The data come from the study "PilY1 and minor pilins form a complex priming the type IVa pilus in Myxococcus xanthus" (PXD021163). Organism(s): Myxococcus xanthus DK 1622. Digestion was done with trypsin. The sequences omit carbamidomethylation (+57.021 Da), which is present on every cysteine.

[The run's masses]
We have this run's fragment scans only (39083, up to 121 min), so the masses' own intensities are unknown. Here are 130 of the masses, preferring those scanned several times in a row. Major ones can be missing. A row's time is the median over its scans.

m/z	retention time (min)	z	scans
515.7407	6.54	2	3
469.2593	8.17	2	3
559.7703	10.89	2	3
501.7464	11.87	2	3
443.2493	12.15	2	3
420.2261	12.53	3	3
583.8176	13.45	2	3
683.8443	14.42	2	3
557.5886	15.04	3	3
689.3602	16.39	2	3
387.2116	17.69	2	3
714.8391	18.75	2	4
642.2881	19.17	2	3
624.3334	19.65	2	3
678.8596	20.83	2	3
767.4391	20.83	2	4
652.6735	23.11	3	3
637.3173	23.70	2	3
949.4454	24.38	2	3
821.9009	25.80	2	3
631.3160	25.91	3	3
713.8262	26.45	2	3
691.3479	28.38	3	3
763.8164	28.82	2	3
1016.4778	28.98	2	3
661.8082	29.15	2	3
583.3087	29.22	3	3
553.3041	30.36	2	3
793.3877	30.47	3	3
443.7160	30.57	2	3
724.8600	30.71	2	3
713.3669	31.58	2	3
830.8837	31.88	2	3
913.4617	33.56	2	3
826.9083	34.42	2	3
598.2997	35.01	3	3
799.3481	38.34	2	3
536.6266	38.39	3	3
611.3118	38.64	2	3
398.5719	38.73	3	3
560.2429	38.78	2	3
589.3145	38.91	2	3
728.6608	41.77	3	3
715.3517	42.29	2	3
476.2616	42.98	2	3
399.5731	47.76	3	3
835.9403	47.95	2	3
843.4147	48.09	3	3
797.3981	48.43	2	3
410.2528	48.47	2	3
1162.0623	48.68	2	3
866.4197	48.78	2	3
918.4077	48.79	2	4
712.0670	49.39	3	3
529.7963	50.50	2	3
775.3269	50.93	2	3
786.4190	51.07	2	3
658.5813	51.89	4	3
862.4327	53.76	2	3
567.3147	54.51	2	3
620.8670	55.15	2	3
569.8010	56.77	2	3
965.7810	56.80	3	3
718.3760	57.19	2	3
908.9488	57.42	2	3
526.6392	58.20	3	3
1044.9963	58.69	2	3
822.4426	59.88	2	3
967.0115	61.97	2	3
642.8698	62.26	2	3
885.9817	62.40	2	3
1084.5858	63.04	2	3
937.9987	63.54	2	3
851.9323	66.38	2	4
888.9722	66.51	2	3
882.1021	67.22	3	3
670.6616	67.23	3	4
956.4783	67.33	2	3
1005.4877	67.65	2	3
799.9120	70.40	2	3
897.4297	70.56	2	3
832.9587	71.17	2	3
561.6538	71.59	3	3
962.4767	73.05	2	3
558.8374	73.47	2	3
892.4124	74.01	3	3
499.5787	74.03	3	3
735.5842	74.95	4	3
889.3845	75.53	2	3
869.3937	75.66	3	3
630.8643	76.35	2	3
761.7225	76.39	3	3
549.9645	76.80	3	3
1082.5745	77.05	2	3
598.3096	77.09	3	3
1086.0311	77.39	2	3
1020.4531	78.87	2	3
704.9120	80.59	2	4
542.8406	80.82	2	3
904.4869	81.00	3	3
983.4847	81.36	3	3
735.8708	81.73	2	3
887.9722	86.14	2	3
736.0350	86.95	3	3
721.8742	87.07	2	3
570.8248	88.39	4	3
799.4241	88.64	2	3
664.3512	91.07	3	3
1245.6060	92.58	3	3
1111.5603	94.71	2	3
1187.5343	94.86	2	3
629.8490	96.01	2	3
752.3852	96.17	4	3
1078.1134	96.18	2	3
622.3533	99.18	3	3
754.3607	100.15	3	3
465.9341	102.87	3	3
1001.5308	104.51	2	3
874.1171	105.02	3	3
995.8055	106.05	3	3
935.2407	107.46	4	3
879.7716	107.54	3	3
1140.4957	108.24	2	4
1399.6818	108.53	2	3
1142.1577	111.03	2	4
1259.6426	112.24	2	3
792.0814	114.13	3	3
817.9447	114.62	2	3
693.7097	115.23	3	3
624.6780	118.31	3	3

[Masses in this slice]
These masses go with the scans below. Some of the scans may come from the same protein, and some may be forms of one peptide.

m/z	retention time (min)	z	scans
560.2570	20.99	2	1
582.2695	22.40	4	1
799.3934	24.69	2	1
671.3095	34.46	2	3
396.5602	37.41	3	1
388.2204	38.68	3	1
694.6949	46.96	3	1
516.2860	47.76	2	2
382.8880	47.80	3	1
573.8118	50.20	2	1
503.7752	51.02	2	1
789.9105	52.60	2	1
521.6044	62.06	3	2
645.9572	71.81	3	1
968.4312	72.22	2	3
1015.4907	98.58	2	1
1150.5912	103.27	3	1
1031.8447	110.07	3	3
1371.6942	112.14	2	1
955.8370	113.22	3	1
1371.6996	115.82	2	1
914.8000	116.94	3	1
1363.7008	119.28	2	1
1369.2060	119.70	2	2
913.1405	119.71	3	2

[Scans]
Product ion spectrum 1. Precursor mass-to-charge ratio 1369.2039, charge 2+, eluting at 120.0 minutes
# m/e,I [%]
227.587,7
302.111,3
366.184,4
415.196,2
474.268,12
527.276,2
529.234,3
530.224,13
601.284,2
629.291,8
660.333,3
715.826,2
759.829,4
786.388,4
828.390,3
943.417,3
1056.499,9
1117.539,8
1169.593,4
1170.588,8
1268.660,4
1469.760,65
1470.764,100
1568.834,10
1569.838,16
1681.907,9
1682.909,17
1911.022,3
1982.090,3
Identified fragments: 302.111 (int. WD) | 415.196 (b3) | 474.268 (y4) | 530.224 (b4) | 629.291 (b5) | 660.333 (y6) | 828.390 (b7) | 943.417 (b8) | 1056.499 (b9) | 1117.539 (y11) | 1169.593 (b10) | 1268.660 (b11) | 1469.760 (y15) | 1470.764 (y15 isotope) | 1568.834 (y16) | 1569.838 (y16 isotope) | 1681.907 (y17) | 1682.909 (y17 isotope)
Putative peptide: DLWDVQADILVPAALGGEITADVAER - highly likely, 90%
From: Glu/Leu/Phe/Val dehydrogenase family protein (MXAN_4327, Q1D4C2)

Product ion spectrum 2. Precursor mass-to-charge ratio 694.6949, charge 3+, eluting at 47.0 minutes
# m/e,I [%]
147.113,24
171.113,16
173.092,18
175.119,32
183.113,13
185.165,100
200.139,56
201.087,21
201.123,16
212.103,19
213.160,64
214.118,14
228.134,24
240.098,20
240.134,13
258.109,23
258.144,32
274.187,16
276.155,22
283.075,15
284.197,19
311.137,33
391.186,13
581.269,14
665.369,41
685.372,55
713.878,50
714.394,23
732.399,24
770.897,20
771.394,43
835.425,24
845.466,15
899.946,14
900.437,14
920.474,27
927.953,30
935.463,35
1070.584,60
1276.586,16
Identified fragments: 147.113 (y1) | 171.113 (int. VA) | 173.092 (int. AE-CO) | 185.165 (a2) | 201.087 (int. AE) | 213.160 (b2) | 240.098 (int. AEG-H2O) | 258.109 (int. AEG) | 258.144 (y2-H2O) | 276.155 (y2) | 284.197 (b3) | 685.372 (y12++) | 713.878 (y13++) | 771.394 (y14++) | 835.425 (y16++) | 899.946 (y17++) | 935.463 (y18++) | 1070.584 (y9)
Putative peptide: LVAEGAN(deam)GPTTPEADRILEK - highly likely, 90%
From: Glu/Leu/Phe/Val dehydrogenase family protein (MXAN_4327, Q1D4C2)

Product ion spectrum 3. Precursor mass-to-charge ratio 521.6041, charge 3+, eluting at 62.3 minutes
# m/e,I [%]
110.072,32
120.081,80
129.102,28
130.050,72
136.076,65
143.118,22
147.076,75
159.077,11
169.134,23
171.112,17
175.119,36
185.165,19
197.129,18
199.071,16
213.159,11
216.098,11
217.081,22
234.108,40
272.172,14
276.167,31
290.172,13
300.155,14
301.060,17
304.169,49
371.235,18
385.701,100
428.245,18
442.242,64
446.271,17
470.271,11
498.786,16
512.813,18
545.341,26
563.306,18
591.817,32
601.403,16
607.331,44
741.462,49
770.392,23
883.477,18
Identified fragments: 110.072 (imm. H) | 120.081 (imm. F) | 130.050 (y1-NH3) | 136.076 (imm. Y) | 147.076 (y1) | 216.098 (y2-H2O) | 217.081 (y2-NH3) | 234.108 (y2) | 300.155 (int. LEG) | 304.169 (b5++) | 385.701 (b6++) | 442.242 (b7++) | 470.271 (b4) | 498.786 (b8++) | 563.306 (b9++) | 591.817 (b10++) | 607.331 (b5) | 770.392 (b6) | 883.477 (b7)
Putative peptide: RIEAHYLLEGFSQ - almost certain, 99%
From: Glu/Leu/Phe/Val dehydrogenase family protein (MXAN_4327, Q1D4C2)

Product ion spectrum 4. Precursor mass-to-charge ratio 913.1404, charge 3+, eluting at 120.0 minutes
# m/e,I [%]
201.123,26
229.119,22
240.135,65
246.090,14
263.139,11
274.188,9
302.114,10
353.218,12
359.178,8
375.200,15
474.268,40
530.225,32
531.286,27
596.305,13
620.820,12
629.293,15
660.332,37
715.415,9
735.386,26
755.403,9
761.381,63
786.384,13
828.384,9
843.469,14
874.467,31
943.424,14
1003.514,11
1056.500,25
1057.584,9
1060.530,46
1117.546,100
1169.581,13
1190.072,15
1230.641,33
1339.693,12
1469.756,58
Same neutral mass as scan 1, at another charge and at about the same time. Recurring here: that scan's b7, b8, b9, b10, y4, y6, y11 and y15.
Identified fragments: 201.123 (a2) | 229.119 (b2) | 240.135 (int. PAA) | 302.114 (int. WD) | 353.218 (int. PAAL) | 375.200 (y3) | 474.268 (y4) | 530.225 (b4) | 629.293 (b5) | 660.332 (y6) | 735.386 (y15++) | 761.381 (y7) | 828.384 (b7) | 874.467 (y8) | 943.424 (b8) | 1003.514 (y9) | 1056.500 (b9) | 1060.530 (y10) | 1117.546 (y11) | 1169.581 (b10) | 1230.641 (y12) | 1469.756 (y15)
Putative peptide: DLWDVQADILVPAALGGEITADVAER - almost certain, 99%
From: Glu/Leu/Phe/Val dehydrogenase family protein (MXAN_4327, Q1D4C2)

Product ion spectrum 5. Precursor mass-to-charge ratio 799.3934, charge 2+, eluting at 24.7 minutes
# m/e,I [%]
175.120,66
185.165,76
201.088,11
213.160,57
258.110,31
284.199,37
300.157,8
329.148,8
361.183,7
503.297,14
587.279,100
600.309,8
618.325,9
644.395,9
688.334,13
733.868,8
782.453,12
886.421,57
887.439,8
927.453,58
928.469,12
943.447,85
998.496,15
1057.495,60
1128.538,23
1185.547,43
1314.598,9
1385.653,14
Identified fragments: 175.120 (y1) | 185.165 (a2) | 201.088 (int. AE) | 213.160 (b2) | 258.110 (int. AEG) | 284.199 (b3) | 300.157 (int. VAE) | 329.148 (int. AEGA) | 361.183 (y3) | 587.279 (y5) | 688.334 (y6) | 886.421 (y8) | 943.447 (y9) | 1057.495 (y10) | 1128.538 (y11) | 1185.547 (y12) | 1314.598 (y13) | 1385.653 (y14)
Putative peptide: LVAEGANGPTTPEADR - almost certain, 99%
From: Glu/Leu/Phe/Val dehydrogenase family protein (MXAN_4327, Q1D4C2)

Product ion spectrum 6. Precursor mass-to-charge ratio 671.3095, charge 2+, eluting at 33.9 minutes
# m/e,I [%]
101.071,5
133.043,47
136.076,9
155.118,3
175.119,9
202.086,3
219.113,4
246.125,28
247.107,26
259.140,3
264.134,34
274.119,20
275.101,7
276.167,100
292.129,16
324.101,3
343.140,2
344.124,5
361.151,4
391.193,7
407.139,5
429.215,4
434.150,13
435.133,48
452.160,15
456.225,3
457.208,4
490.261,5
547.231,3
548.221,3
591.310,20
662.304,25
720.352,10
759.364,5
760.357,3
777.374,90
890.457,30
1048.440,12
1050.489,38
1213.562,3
Identified fragments: 101.071 (a1) | 133.043 (imm. C(cam)) | 136.076 (imm. Y) | 175.119 (y1) | 259.140 (y2-NH3) | 264.134 (a2) | 274.119 (b2-H2O) | 275.101 (b2-NH3) | 276.167 (y2) | 292.129 (b2) | 324.101 (int. YC) | 391.193 (y3) | 434.150 (b3-H2O) | 435.133 (b3-NH3) | 452.160 (b3) | 490.261 (y4) | 547.231 (b4-H2O) | 548.221 (b4-NH3) | 591.310 (y5) | 662.304 (parent-H2O++) | 720.352 (y6) | 759.364 (y7-H2O) | 777.374 (y7) | 890.457 (y8) | 1048.440 (b9-H2O) | 1050.489 (y9) | 1213.562 (y10)
Putative peptide: QYCIGETVDTR - almost certain, 99%
From: Glu/Leu/Phe/Val dehydrogenase family protein (MXAN_4327, Q1D4C2)

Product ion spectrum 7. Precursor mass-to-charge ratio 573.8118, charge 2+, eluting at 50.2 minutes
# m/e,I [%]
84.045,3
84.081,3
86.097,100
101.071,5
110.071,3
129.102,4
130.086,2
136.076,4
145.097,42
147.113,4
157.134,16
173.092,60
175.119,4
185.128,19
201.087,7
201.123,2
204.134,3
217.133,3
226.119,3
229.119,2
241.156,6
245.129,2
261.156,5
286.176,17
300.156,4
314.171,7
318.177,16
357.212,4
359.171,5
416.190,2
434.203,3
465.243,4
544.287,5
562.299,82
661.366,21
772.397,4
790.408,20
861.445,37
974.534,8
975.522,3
Identified fragments: 84.045 (imm. E-H2O) | 84.081 (imm. K-NH3) | 86.097 (imm. L/I) | 129.102 (y1-H2O) | 130.086 (y1-NH3) | 145.097 (a2) | 147.113 (y1) | 157.134 (int. AI-CO) | 173.092 (b2) | 185.128 (int. AI) | 201.087 (int. AE) | 201.123 (int. EV-CO) | 204.134 (y2) | 217.133 (int. PF-CO) | 229.119 (int. EV) | 245.129 (int. PF) | 261.156 (y3) | 286.176 (b3) | 300.156 (int. AEV) | 314.171 (int. IAE) | 318.177 (y4) | 357.212 (b4) | 359.171 (int. PFGG) | 416.190 (int. PFGGG) | 465.243 (y5) | 562.299 (y6) | 661.366 (y7) | 772.397 (y8-H2O) | 790.408 (y8) | 861.445 (y9) | 974.534 (y10)
Putative peptide: TAIAEVPFGGGK - almost certain, 99%
From: Glu/Leu/Phe/Val dehydrogenase family protein (MXAN_4327, Q1D4C2)

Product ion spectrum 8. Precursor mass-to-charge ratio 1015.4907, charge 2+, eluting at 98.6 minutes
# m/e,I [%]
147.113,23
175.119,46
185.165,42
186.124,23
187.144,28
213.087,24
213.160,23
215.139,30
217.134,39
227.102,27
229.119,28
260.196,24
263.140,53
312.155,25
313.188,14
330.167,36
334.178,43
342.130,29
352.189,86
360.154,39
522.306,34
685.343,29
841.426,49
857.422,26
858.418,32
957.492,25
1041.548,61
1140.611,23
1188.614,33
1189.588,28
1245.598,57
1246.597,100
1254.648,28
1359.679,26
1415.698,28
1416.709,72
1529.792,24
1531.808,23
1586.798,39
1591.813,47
Identified fragments: none
Putative peptide: not identified

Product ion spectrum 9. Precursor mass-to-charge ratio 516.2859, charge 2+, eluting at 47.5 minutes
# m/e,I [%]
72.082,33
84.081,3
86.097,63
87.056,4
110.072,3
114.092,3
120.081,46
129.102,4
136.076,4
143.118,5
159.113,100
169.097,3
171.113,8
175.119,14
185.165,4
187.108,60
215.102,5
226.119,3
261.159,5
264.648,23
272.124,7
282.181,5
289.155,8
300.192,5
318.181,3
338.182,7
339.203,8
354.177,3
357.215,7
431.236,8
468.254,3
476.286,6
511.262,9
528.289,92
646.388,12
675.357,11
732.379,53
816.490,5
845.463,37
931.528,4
Identified fragments: 72.082 (imm. V) | 86.097 (imm. L/I) | 120.081 (imm. F) | 143.118 (int. LG-CO) | 159.113 (a2) | 169.097 (b2-H2O) | 171.113 (int. LG) | 175.119 (y1) | 187.108 (b2) | 226.119 (int. PGA) | 264.648 (y5++) | 282.181 (b3-H2O) | 300.192 (b3) | 318.181 (int. LGF) | 338.182 (y6++) | 339.203 (b4-H2O) | 354.177 (int. PGAQ) | 357.215 (b4) | 431.236 (y4) | 511.262 (y5-NH3) | 528.289 (y5) | 675.357 (y6) | 732.379 (y7) | 845.463 (y8)
Putative peptide: SVLGFPGAQR - almost certain, 99%
From: Glu/Leu/Phe/Val dehydrogenase family protein (MXAN_4327, Q1D4C2)

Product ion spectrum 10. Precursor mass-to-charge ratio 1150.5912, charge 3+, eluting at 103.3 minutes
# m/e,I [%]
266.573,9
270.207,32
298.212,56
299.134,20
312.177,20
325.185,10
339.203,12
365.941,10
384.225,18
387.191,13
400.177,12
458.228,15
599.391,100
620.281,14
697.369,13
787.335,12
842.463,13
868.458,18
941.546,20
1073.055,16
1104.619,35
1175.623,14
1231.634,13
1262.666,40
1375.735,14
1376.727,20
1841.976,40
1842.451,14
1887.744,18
Identified fragments: 298.212 (b3) | 599.391 (y5) | 842.463 (y7) | 941.546 (y8) | 1104.619 (y9) | 1175.623 (y10) | 1231.634 (y23-NH3++) | 1262.666 (y11) | 1375.735 (y12) | 1376.727 (y12 isotope)
Putative peptide: LLAVNDADGTIFN(deam)GDGIDVTALSAYVQDPKNLK via the M+1 peak - about even, 60%; LLAVN(deam)DADGTIFNGDGIDVTALSAYVQDPKNLK via the M+1 peak - less likely, 20%; LLAVNDADGTIFNGDGIDVTALSAYVQDPKNLK via the M+2 peak - less likely, 10%
From: Glu/Leu/Phe/Val dehydrogenase family protein (MXAN_4327, Q1D4C2)

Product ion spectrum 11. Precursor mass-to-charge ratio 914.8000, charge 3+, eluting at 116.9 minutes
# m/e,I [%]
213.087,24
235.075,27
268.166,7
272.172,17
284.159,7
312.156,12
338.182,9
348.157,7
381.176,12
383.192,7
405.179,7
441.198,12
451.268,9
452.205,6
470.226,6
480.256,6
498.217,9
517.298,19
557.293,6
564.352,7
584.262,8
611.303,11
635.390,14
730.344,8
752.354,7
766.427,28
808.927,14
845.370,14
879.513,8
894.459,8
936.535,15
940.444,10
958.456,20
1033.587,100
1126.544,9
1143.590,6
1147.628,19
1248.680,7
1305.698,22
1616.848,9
Identified fragments: 213.087 (int. PD) | 235.075 (b2) | 268.166 (int. IGP) | 284.159 (b3-CH4SO) | 312.156 (int. PDV) | 338.182 (y2) | 348.157 (b3) | 381.176 (int. PAPD) | 383.192 (int. IGPD) | 405.179 (b4) | 441.198 (int. PDID) | 451.268 (y3) | 470.226 (int. PDVGT) | 517.298 (y9++) | 564.352 (y4) | 635.390 (y5) | 730.344 (b7) | 766.427 (y6) | 808.927 (y15++) | 845.370 (b8) | 879.513 (y7) | 894.459 (b9-CH4SO) | 936.535 (y8) | 940.444 (b9-H2O) | 958.456 (b9) | 1033.587 (y9) | 1126.544 (b11) | 1147.628 (y10) | 1248.680 (y11) | 1305.698 (y12) | 1616.848 (y15)
Putative peptide: SM(ox)IGPDIDIPAPDVGTNPGIMALLYR - almost certain, 99%
From: Glu/Leu/Phe/Val dehydrogenase family protein (MXAN_4327, Q1D4C2)

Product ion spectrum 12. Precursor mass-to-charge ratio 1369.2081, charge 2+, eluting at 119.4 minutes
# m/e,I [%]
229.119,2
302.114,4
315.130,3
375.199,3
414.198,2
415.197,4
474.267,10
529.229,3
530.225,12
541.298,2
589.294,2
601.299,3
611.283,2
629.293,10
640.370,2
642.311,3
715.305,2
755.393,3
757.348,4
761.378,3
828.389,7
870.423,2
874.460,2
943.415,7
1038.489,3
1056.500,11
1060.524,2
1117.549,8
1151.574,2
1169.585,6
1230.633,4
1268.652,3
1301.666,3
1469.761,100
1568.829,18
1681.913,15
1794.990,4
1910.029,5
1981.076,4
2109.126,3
The same neutral mass as scan 4, at another charge. Shared peaks include scan 4's y3, y4, y7, y8, y10, y11, y12 and y15.
Identified fragments: 229.119 (b2) | 302.114 (int. WD) | 315.130 (int. QAD) | 375.199 (y3) | 414.198 (int. DVQA) | 415.197 (b3) | 474.267 (y4) | 530.225 (b4) | 589.294 (y5) | 601.299 (a5) | 611.283 (b5-H2O) | 629.293 (b5) | 757.348 (b6) | 761.378 (y7) | 828.389 (b7) | 874.460 (y8) | 943.415 (b8) | 1038.489 (b9-H2O) | 1056.500 (b9) | 1060.524 (y10) | 1117.549 (y11) | 1151.574 (b10-H2O) | 1169.585 (b10) | 1230.633 (y12) | 1268.652 (b11) | 1301.666 (y13) | 1469.761 (y15) | 1568.829 (y16) | 1681.913 (y17) | 1794.990 (y18) | 1910.029 (y19) | 1981.076 (y20) | 2109.126 (y21)
Putative peptide: DLWDVQADILVPAALGGEITADVAER - almost certain, 99%
From: Glu/Leu/Phe/Val dehydrogenase family protein (MXAN_4327, Q1D4C2)

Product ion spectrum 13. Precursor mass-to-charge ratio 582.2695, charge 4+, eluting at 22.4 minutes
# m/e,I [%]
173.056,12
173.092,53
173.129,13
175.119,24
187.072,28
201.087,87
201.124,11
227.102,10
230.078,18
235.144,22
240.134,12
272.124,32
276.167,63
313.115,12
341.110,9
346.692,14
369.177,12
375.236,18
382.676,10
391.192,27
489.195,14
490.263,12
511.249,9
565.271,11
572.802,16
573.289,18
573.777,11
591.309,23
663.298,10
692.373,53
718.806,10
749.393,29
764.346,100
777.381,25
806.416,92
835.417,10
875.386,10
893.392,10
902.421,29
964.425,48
Against scan 6, this peptide measures about 984.44 Da heavier. Recurring here: scan 6's y1, y2, y3, y4, y5 and y7.
Identified fragments: 175.119 (y1) | 276.167 (y2) | 391.192 (y3) | 490.263 (y4) | 591.309 (y5) | 718.806 (b11++) | 777.381 (y7)
Putative peptide: KTEMHDSRQYCIGETVDTR - highly likely, 90%
From: Glu/Leu/Phe/Val dehydrogenase family protein (MXAN_4327, Q1D4C2)
Looks chimeric with: AEAEPEFDEK/2 at m/z 582.76, with 201.087 (b2) | 272.124 (b3) | 764.346 (y6) | 893.392 (y7) | 964.425 (y8)

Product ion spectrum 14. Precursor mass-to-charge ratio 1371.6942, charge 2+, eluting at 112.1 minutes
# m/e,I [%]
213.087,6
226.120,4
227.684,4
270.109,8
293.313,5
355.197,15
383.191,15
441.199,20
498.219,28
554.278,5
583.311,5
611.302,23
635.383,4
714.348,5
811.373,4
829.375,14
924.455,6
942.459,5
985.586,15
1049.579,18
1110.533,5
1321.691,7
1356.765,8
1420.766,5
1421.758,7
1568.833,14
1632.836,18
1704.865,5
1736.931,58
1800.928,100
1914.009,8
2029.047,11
Identified fragments: 213.087 (int. PD) | 270.109 (int. GPD) | 383.191 (int. IGPD) | 441.199 (int. PDID) | 554.278 (int. PDIDI) | 635.383 (y5) | 714.348 (b7) | 829.375 (b8) | 924.455 (b9-H2O) | 942.459 (b9) | 985.586 (y9-CH4SO) | 1049.579 (y9) | 1321.691 (y12) | 1356.765 (y13-CH4SO) | 1420.766 (y13) | 1421.758 (y13 isotope) | 1568.833 (y15-CH4SO) | 1632.836 (y15) | 1736.931 (y17-CH4SO) | 1800.928 (y17) | 1914.009 (y18) | 2029.047 (y19)
Putative peptide: SMIGPDIDIPAPDVGTNPGIM(ox)ALLYR - highly likely, 85%
From: Glu/Leu/Phe/Val dehydrogenase family protein (MXAN_4327, Q1D4C2)

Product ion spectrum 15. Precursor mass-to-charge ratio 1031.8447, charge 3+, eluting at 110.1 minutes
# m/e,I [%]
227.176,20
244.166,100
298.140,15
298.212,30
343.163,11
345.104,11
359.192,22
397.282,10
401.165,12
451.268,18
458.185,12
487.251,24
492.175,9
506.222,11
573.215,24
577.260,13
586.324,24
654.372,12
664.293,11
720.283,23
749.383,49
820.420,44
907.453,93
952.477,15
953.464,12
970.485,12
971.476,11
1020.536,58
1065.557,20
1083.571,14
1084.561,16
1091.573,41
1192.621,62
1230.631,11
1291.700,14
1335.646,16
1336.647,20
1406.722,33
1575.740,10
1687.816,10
Identified fragments: 227.176 (b2) | 244.166 (y2) | 298.212 (b3) | 343.163 (int. VQD) | 345.104 (int. N(deam)GDG) | 359.192 (y3) | 397.282 (b4) | 401.165 (int. DGID) | 487.251 (y4) | 506.222 (int. YVQD) | 586.324 (y5) | 749.383 (y6) | 820.420 (y7) | 907.453 (y8) | 952.477 (b10-H2O) | 953.464 (b10-NH3) | 970.485 (b10) | 1020.536 (y9) | 1065.557 (b11-H2O) | 1083.571 (b11) | 1091.573 (y10) | 1192.621 (y11) | 1230.631 (b12) | 1291.700 (y12) | 1406.722 (y13) | 1687.816 (b17)
Putative peptide: LLAVNDADGTIFN(deam)GDGIDVTALSAYVQDPK - highly likely, 90%
From: Glu/Leu/Phe/Val dehydrogenase family protein (MXAN_4327, Q1D4C2)

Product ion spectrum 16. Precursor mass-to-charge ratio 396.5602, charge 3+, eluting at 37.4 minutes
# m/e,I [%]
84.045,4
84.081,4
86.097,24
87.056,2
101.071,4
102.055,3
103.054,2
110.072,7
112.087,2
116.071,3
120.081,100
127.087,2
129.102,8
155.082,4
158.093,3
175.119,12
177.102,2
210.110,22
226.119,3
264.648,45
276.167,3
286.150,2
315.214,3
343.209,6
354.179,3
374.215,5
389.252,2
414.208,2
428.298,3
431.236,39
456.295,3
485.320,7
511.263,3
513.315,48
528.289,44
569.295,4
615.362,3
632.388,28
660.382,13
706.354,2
Against scan 9, the neutral mass is about 156.10 Da heavier. Recurring here: scan 9's y1, y4, y5 and y5++. Moved by the same mass: that scan's b2 to 343.209 (b3 here), b3 to 456.295 (b4 here), b4 to 513.315 (b5 here).
Identified fragments: 84.045 (imm. Q-NH3) | 86.097 (imm. L/I) | 101.071 (imm. Q) | 112.087 (imm. R-NH3) | 120.081 (imm. F) | 127.087 (int. PG-CO) | 155.082 (int. PG) | 158.093 (y1-NH3) | 175.119 (y1) | 226.119 (int. PGA) | 264.648 (y5++) | 286.150 (y2-NH3) | 315.214 (a3) | 343.209 (b3) | 354.179 (int. PGAQ) | 374.215 (y3) | 414.208 (y4-NH3) | 428.298 (a4) | 431.236 (y4) | 456.295 (b4) | 485.320 (a5) | 511.263 (y5-NH3) | 513.315 (b5) | 528.289 (y5) | 632.388 (a6) | 660.382 (b6)
Putative peptide: RSVLGFPGAQR - almost certain, 99%
From: Glu/Leu/Phe/Val dehydrogenase family protein (MXAN_4327, Q1D4C2)

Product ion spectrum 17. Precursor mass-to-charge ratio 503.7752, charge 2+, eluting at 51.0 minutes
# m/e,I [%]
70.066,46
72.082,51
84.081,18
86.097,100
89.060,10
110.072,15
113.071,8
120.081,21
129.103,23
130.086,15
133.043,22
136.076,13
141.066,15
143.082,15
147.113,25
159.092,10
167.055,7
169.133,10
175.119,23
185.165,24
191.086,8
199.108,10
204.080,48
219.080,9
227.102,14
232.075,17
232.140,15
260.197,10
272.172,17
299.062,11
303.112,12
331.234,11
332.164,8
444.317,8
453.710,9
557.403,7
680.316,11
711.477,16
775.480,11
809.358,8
Identified fragments: 84.081 (imm. K-NH3) | 86.097 (imm. L/I) | 129.103 (y1-H2O) | 130.086 (y1-NH3) | 133.043 (a1) | 147.113 (y1) | 204.080 (a2) | 232.075 (b2) | 260.197 (y2) | 303.112 (b3) | 331.234 (y3) | 332.164 (int. AM(ox)I) | 444.317 (y4) | 557.403 (y5) | 711.477 (y7-CH4SO) | 775.480 (y7)
Putative peptide: CAAM(ox)ILALK - almost certain, 99%
From: Glu/Leu/Phe/Val dehydrogenase family protein (MXAN_4327, Q1D4C2)

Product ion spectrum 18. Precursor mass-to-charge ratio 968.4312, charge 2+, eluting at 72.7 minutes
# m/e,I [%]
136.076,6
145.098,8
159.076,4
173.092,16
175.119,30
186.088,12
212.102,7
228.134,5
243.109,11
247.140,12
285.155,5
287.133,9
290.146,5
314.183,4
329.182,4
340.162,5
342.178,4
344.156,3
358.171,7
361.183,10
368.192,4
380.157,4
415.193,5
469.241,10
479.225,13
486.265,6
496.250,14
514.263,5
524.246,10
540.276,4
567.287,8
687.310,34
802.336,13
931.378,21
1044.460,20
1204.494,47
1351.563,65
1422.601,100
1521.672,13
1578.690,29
Identified fragments: 136.076 (imm. Y) | 145.098 (a2) | 159.076 (int. TG) | 173.092 (b2) | 175.119 (y1) | 186.088 (int. GQ) | 212.102 (b3-H2O) | 228.134 (int. GVA) | 243.109 (int. GQG) | 285.155 (int. QGV) | 287.133 (int. TGQ) | 290.146 (y2) | 340.162 (b4-H2O) | 342.178 (int. GQGV) | 344.156 (y3-NH3) | 358.171 (b4) | 361.183 (y3) | 415.193 (b5) | 486.265 (a6) | 496.250 (b6-H2O) | 514.263 (b6) | 524.246 (y4) | 567.287 (b7-H2O) | 687.310 (y5) | 802.336 (y6) | 931.378 (y7) | 1044.460 (y8) | 1204.494 (y9) | 1351.563 (y10) | 1422.601 (y11) | 1521.672 (y12) | 1578.690 (y13)
Putative peptide: ATGQGVAFCIEDYYADR - almost certain, 99%
From: Glu/Leu/Phe/Val dehydrogenase family protein (MXAN_4327, Q1D4C2)

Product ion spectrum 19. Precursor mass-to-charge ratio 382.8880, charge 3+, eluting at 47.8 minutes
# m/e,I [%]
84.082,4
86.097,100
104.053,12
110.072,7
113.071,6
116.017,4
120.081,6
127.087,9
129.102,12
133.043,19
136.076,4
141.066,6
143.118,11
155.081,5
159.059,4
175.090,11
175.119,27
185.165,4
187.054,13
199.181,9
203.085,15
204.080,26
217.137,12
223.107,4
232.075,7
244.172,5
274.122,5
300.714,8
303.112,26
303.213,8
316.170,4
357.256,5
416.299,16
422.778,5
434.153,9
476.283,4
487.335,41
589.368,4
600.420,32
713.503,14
Identified fragments: 84.082 (imm. K-NH3) | 86.097 (imm. L/I) | 104.053 (imm. M) | 133.043 (a1) | 175.090 (int. AM-CO) | 175.119 (y1) | 203.085 (int. AM) | 204.080 (a2) | 232.075 (b2) | 244.172 (y4++) | 274.122 (int. AAM) | 300.714 (y5++) | 303.112 (b3) | 303.213 (y2) | 316.170 (int. AMI) | 357.256 (y6++) | 416.299 (y3) | 422.778 (y7++) | 434.153 (b4) | 487.335 (y4) | 600.420 (y5) | 713.503 (y6)
Putative peptide: CAAMILALKR - almost certain, 99%
From: Glu/Leu/Phe/Val dehydrogenase family protein (MXAN_4327, Q1D4C2)

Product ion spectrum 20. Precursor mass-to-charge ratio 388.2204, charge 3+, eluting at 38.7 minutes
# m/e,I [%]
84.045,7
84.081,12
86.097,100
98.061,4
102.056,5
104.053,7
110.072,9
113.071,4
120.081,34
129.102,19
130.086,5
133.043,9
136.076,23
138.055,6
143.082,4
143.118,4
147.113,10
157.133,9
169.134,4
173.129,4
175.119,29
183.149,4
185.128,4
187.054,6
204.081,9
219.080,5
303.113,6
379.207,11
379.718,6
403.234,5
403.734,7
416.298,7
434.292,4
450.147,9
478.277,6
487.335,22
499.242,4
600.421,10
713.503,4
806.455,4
Compared with scan 19, the neutral mass is about 16.00 Da heavier. Recurring here: scan 19's b3, y1, y3, y4, y5 and y6. Shifted by that mass: scan 19's b4 to 450.147.
Identified fragments: 84.081 (imm. K-NH3) | 86.097 (imm. L/I) | 104.053 (imm. M) | 133.043 (a1) | 143.082 (int. AA) | 157.133 (int. LA-CO) | 175.119 (y1) | 185.128 (int. LA) | 204.081 (a2) | 219.080 (int. AM(ox)) | 303.113 (b3) | 416.298 (y3) | 450.147 (b4) | 487.335 (y4) | 600.421 (y5) | 713.503 (y6)
Putative peptide: CAAM(ox)ILALKR - almost certain, 99%
From: Glu/Leu/Phe/Val dehydrogenase family protein (MXAN_4327, Q1D4C2)

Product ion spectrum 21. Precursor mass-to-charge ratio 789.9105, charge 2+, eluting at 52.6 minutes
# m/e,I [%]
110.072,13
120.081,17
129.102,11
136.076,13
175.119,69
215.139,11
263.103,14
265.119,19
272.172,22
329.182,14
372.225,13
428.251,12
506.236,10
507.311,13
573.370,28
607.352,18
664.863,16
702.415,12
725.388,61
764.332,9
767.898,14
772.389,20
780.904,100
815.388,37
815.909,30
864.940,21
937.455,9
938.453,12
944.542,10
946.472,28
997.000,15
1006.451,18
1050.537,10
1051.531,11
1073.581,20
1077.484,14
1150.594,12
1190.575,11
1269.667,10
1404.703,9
Identified fragments: 136.076 (imm. Y) | 175.119 (y1) | 215.139 (int. IT) | 265.119 (a2) | 372.225 (y3-NH3) | 506.236 (b4) | 573.370 (y5) | 702.415 (y6) | 725.388 (y12++) | 780.904 (parent-H2O++) | 944.542 (y8) | 1006.451 (b8) | 1073.581 (y9) | 1077.484 (b9) | 1190.575 (b10) | 1404.703 (b12)
Putative peptide: EYGREEIEAITLR - almost certain, 99%
From: Glu/Leu/Phe/Val dehydrogenase family protein (MXAN_4327, Q1D4C2)

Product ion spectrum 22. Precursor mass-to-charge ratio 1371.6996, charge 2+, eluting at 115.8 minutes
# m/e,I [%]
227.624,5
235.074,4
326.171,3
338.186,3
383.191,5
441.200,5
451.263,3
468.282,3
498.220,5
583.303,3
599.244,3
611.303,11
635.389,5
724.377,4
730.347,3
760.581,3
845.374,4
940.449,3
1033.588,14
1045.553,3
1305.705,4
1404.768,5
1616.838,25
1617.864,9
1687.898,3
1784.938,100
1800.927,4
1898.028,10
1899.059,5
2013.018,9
Same neutral mass as scan 11, in a different charge state. Recurring here: that scan's b7, b8, y2, y3, y5, y9, y12 and y15.
Identified fragments: 235.074 (b2) | 326.171 (int. PDI) | 338.186 (y2) | 383.191 (int. IGPD) | 441.200 (int. PDID) | 451.263 (y3) | 599.244 (b6-H2O) | 635.389 (y5) | 730.347 (b7) | 845.374 (b8) | 940.449 (b9-H2O) | 1033.588 (y9) | 1305.705 (y12) | 1404.768 (y13) | 1616.838 (y15) | 1687.898 (y16) | 1784.938 (y17) | 1898.028 (y18) | 2013.018 (y19)
Putative peptide: SM(ox)IGPDIDIPAPDVGTNPGIMALLYR - highly likely, 90%
From: Glu/Leu/Phe/Val dehydrogenase family protein (MXAN_4327, Q1D4C2)

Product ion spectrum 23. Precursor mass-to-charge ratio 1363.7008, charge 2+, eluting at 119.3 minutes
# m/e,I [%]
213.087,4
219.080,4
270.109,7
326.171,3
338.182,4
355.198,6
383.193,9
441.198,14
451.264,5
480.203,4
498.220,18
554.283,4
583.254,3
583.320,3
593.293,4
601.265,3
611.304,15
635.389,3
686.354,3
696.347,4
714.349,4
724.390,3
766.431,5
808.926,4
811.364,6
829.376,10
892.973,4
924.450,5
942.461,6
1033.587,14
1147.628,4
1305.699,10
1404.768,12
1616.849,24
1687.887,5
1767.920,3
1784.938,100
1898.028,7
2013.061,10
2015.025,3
Relative to scan 14, this peptide measures about 15.99 Da lighter. Shared peaks include scan 14's b7, b8, b9 and y5. Shifted by that mass: scan 14's y9 to 1033.587, y12 to 1305.699, y13 to 1404.768, y15 to 1616.849, y17 to 1784.938.
Identified fragments: 213.087 (int. PD) | 219.080 (b2) | 270.109 (int. GPD) | 326.171 (int. PDI) | 338.182 (y2) | 383.193 (int. IGPD) | 441.198 (int. PDID) | 451.264 (y3) | 554.283 (int. PDIDI) | 583.254 (b6-H2O) | 601.265 (b6) | 635.389 (y5) | 686.354 (a7) | 714.349 (b7) | 766.431 (y6) | 808.926 (y15++) | 811.364 (b8-H2O) | 829.376 (b8) | 892.973 (y17++) | 924.450 (b9-H2O) | 942.461 (b9) | 1033.587 (y9) | 1147.628 (y10) | 1305.699 (y12) | 1404.768 (y13) | 1616.849 (y15) | 1687.887 (y16) | 1767.920 (y17-NH3) | 1784.938 (y17) | 1898.028 (y18) | 2013.061 (y19)
Putative peptide: SMIGPDIDIPAPDVGTNPGIMALLYR - almost certain, 99%
From: Glu/Leu/Phe/Val dehydrogenase family protein (MXAN_4327, Q1D4C2)

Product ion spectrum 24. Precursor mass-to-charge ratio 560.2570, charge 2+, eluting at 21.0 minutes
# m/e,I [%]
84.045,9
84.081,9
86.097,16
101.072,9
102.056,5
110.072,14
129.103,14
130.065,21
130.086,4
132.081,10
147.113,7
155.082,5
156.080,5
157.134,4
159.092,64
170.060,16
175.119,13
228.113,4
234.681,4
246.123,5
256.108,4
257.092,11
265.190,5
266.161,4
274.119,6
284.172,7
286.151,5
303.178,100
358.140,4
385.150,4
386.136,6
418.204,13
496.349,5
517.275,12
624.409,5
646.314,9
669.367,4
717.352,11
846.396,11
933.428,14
Identified fragments: 84.045 (imm. E-H2O) | 101.072 (imm. Q) | 102.056 (imm. E) | 159.092 (imm. W) | 175.119 (y1) | 246.123 (a2) | 256.108 (b2-H2O) | 274.119 (b2) | 286.151 (y2-NH3) | 303.178 (y2) | 385.150 (b3-H2O) | 418.204 (y3) | 517.275 (y4) | 646.314 (y5) | 717.352 (y6) | 846.396 (y7) | 933.428 (y8)
Putative peptide: WSEAEVDQR - almost certain, 99%
From: Glu/Leu/Phe/Val dehydrogenase family protein (MXAN_4327, Q1D4C2)

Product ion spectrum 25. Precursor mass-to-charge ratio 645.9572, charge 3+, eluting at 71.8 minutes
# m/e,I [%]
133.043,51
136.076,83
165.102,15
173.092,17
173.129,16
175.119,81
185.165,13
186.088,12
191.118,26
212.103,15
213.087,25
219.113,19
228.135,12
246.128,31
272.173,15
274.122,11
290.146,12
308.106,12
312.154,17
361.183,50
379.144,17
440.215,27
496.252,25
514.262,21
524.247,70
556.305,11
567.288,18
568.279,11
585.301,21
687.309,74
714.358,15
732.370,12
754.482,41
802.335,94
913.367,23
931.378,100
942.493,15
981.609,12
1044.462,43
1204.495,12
The same neutral mass as scan 18, in a different charge state. Recurring here: scan 18's y2, y3, y4, y5, y6, y7, y8 and y9.
Identified fragments: 133.043 (imm. C(cam)) | 136.076 (imm. Y) | 173.092 (b2) | 175.119 (y1) | 186.088 (int. GQ) | 191.118 (int. AF-CO) | 212.103 (b3-H2O) | 219.113 (int. AF) | 228.135 (int. GVA) | 246.128 (int. CI-CO) | 274.122 (int. CI) | 290.146 (y2) | 308.106 (int. FC) | 361.183 (y3) | 379.144 (int. AFC) | 496.252 (b6-H2O) | 514.262 (b6) | 524.247 (y4) | 567.288 (b7-H2O) | 585.301 (b7) | 687.309 (y5) | 714.358 (b8-H2O) | 732.370 (b8) | 802.335 (y6) | 913.367 (y7-H2O) | 931.378 (y7) | 1044.462 (y8) | 1204.495 (y9)
Putative peptide: ATGQGVAFCIEDYYADR - almost certain, 99%
From: Glu/Leu/Phe/Val dehydrogenase family protein (MXAN_4327, Q1D4C2)

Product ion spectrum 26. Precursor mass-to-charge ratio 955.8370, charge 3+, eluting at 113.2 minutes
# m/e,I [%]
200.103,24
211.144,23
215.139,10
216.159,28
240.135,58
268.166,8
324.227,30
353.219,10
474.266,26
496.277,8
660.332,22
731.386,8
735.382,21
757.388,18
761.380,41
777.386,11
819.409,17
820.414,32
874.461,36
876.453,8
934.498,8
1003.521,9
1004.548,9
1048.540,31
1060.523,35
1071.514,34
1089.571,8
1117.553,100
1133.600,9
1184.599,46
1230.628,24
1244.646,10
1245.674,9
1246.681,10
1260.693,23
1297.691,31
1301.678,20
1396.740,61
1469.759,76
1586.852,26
Against scan 12, this peptide measures about 128.09 Da heavier. The peaks in common include that scan's y4, y7, y8, y10, y11, y12, y13 and y15. Shifted by that mass: that scan's b5 to 757.388 (b6 here), b8 to 1071.514 (b9 here), b9 to 1184.599 (b10 here), b10 to 1297.691 (b11 here), b11 to 1396.740 (b12 here).
Identified fragments: 200.103 (int. QA) | 215.139 (int. IT) | 240.135 (int. PAA) | 268.166 (int. VPA) | 353.219 (int. PAAL) | 474.266 (y4) | 660.332 (y6) | 735.382 (y15++) | 757.388 (b6) | 761.380 (y7) | 874.461 (y8) | 1003.521 (y9) | 1060.523 (y10) | 1071.514 (b9) | 1117.553 (y11) | 1184.599 (b10) | 1230.628 (y12) | 1297.691 (b11) | 1301.678 (y13) | 1396.740 (b12) | 1469.759 (y15)
Putative peptide: KDLWDVQADILVPAALGGEITADVAER - almost certain, 99%
From: Glu/Leu/Phe/Val dehydrogenase family protein (MXAN_4327, Q1D4C2)

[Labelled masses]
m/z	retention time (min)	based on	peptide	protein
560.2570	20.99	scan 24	WSEAEVDQR	Glu/Leu/Phe/Val dehydrogenase family protein (Q1D4C2)
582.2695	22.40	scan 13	KTEMHDSRQYCIGETVDTR	Glu/Leu/Phe/Val dehydrogenase family protein (Q1D4C2)
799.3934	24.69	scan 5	LVAEGANGPTTPEADR	Glu/Leu/Phe/Val dehydrogenase family protein (Q1D4C2)
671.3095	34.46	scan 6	QYCIGETVDTR	Glu/Leu/Phe/Val dehydrogenase family protein (Q1D4C2)
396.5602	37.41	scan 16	RSVLGFPGAQR	Glu/Leu/Phe/Val dehydrogenase family protein (Q1D4C2)
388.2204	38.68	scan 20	CAAM(ox)ILALKR	Glu/Leu/Phe/Val dehydrogenase family protein (Q1D4C2)
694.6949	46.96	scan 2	LVAEGAN(deam)GPTTPEADRILEK	Glu/Leu/Phe/Val dehydrogenase family protein (Q1D4C2)
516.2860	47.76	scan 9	SVLGFPGAQR	Glu/Leu/Phe/Val dehydrogenase family protein (Q1D4C2)
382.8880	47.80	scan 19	CAAMILALKR	Glu/Leu/Phe/Val dehydrogenase family protein (Q1D4C2)
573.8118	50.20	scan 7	TAIAEVPFGGGK	Glu/Leu/Phe/Val dehydrogenase family protein (Q1D4C2)
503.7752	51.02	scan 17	CAAM(ox)ILALK	Glu/Leu/Phe/Val dehydrogenase family protein (Q1D4C2)
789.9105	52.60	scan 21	EYGREEIEAITLR	Glu/Leu/Phe/Val dehydrogenase family protein (Q1D4C2)
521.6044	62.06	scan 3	RIEAHYLLEGFSQ	Glu/Leu/Phe/Val dehydrogenase family protein (Q1D4C2)
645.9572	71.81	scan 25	ATGQGVAFCIEDYYADR	Glu/Leu/Phe/Val dehydrogenase family protein (Q1D4C2)
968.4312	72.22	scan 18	ATGQGVAFCIEDYYADR	Glu/Leu/Phe/Val dehydrogenase family protein (Q1D4C2)
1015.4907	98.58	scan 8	unlabelled	-
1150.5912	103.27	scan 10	LLAVNDADGTIFN(deam)GDGIDVTALSAYVQDPKNLK via the M+1 peak (uncertain)	Glu/Leu/Phe/Val dehydrogenase family protein (Q1D4C2)
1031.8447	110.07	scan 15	LLAVNDADGTIFN(deam)GDGIDVTALSAYVQDPK	Glu/Leu/Phe/Val dehydrogenase family protein (Q1D4C2)
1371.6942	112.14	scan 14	SMIGPDIDIPAPDVGTNPGIM(ox)ALLYR	Glu/Leu/Phe/Val dehydrogenase family protein (Q1D4C2)
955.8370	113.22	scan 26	KDLWDVQADILVPAALGGEITADVAER	Glu/Leu/Phe/Val dehydrogenase family protein (Q1D4C2)
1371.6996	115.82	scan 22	SM(ox)IGPDIDIPAPDVGTNPGIMALLYR	Glu/Leu/Phe/Val dehydrogenase family protein (Q1D4C2)
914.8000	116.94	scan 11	SM(ox)IGPDIDIPAPDVGTNPGIMALLYR	Glu/Leu/Phe/Val dehydrogenase family protein (Q1D4C2)
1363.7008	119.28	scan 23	SMIGPDIDIPAPDVGTNPGIMALLYR	Glu/Leu/Phe/Val dehydrogenase family protein (Q1D4C2)
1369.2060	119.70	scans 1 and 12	DLWDVQADILVPAALGGEITADVAER	Glu/Leu/Phe/Val dehydrogenase family protein (Q1D4C2)
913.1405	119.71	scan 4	DLWDVQADILVPAALGGEITADVAER	Glu/Leu/Phe/Val dehydrogenase family protein (Q1D4C2)

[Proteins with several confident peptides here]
- Scans 1, 2, 3, 4, 5, 6, 7, 9, 10, 11, 12, 13, 14, 15, 16, 17, 18, 19, 20, 21, 22, 23, 24, 25 and 26: 18 peptides of Glu/Leu/Phe/Val dehydrogenase family protein (MXAN_4327, Q1D4C2). These scans cover residues 166-177, 186-198, 205-230, 262-278, 310-353, 357-383, 388-407, 439-447 and 469-509 of its 509 residues.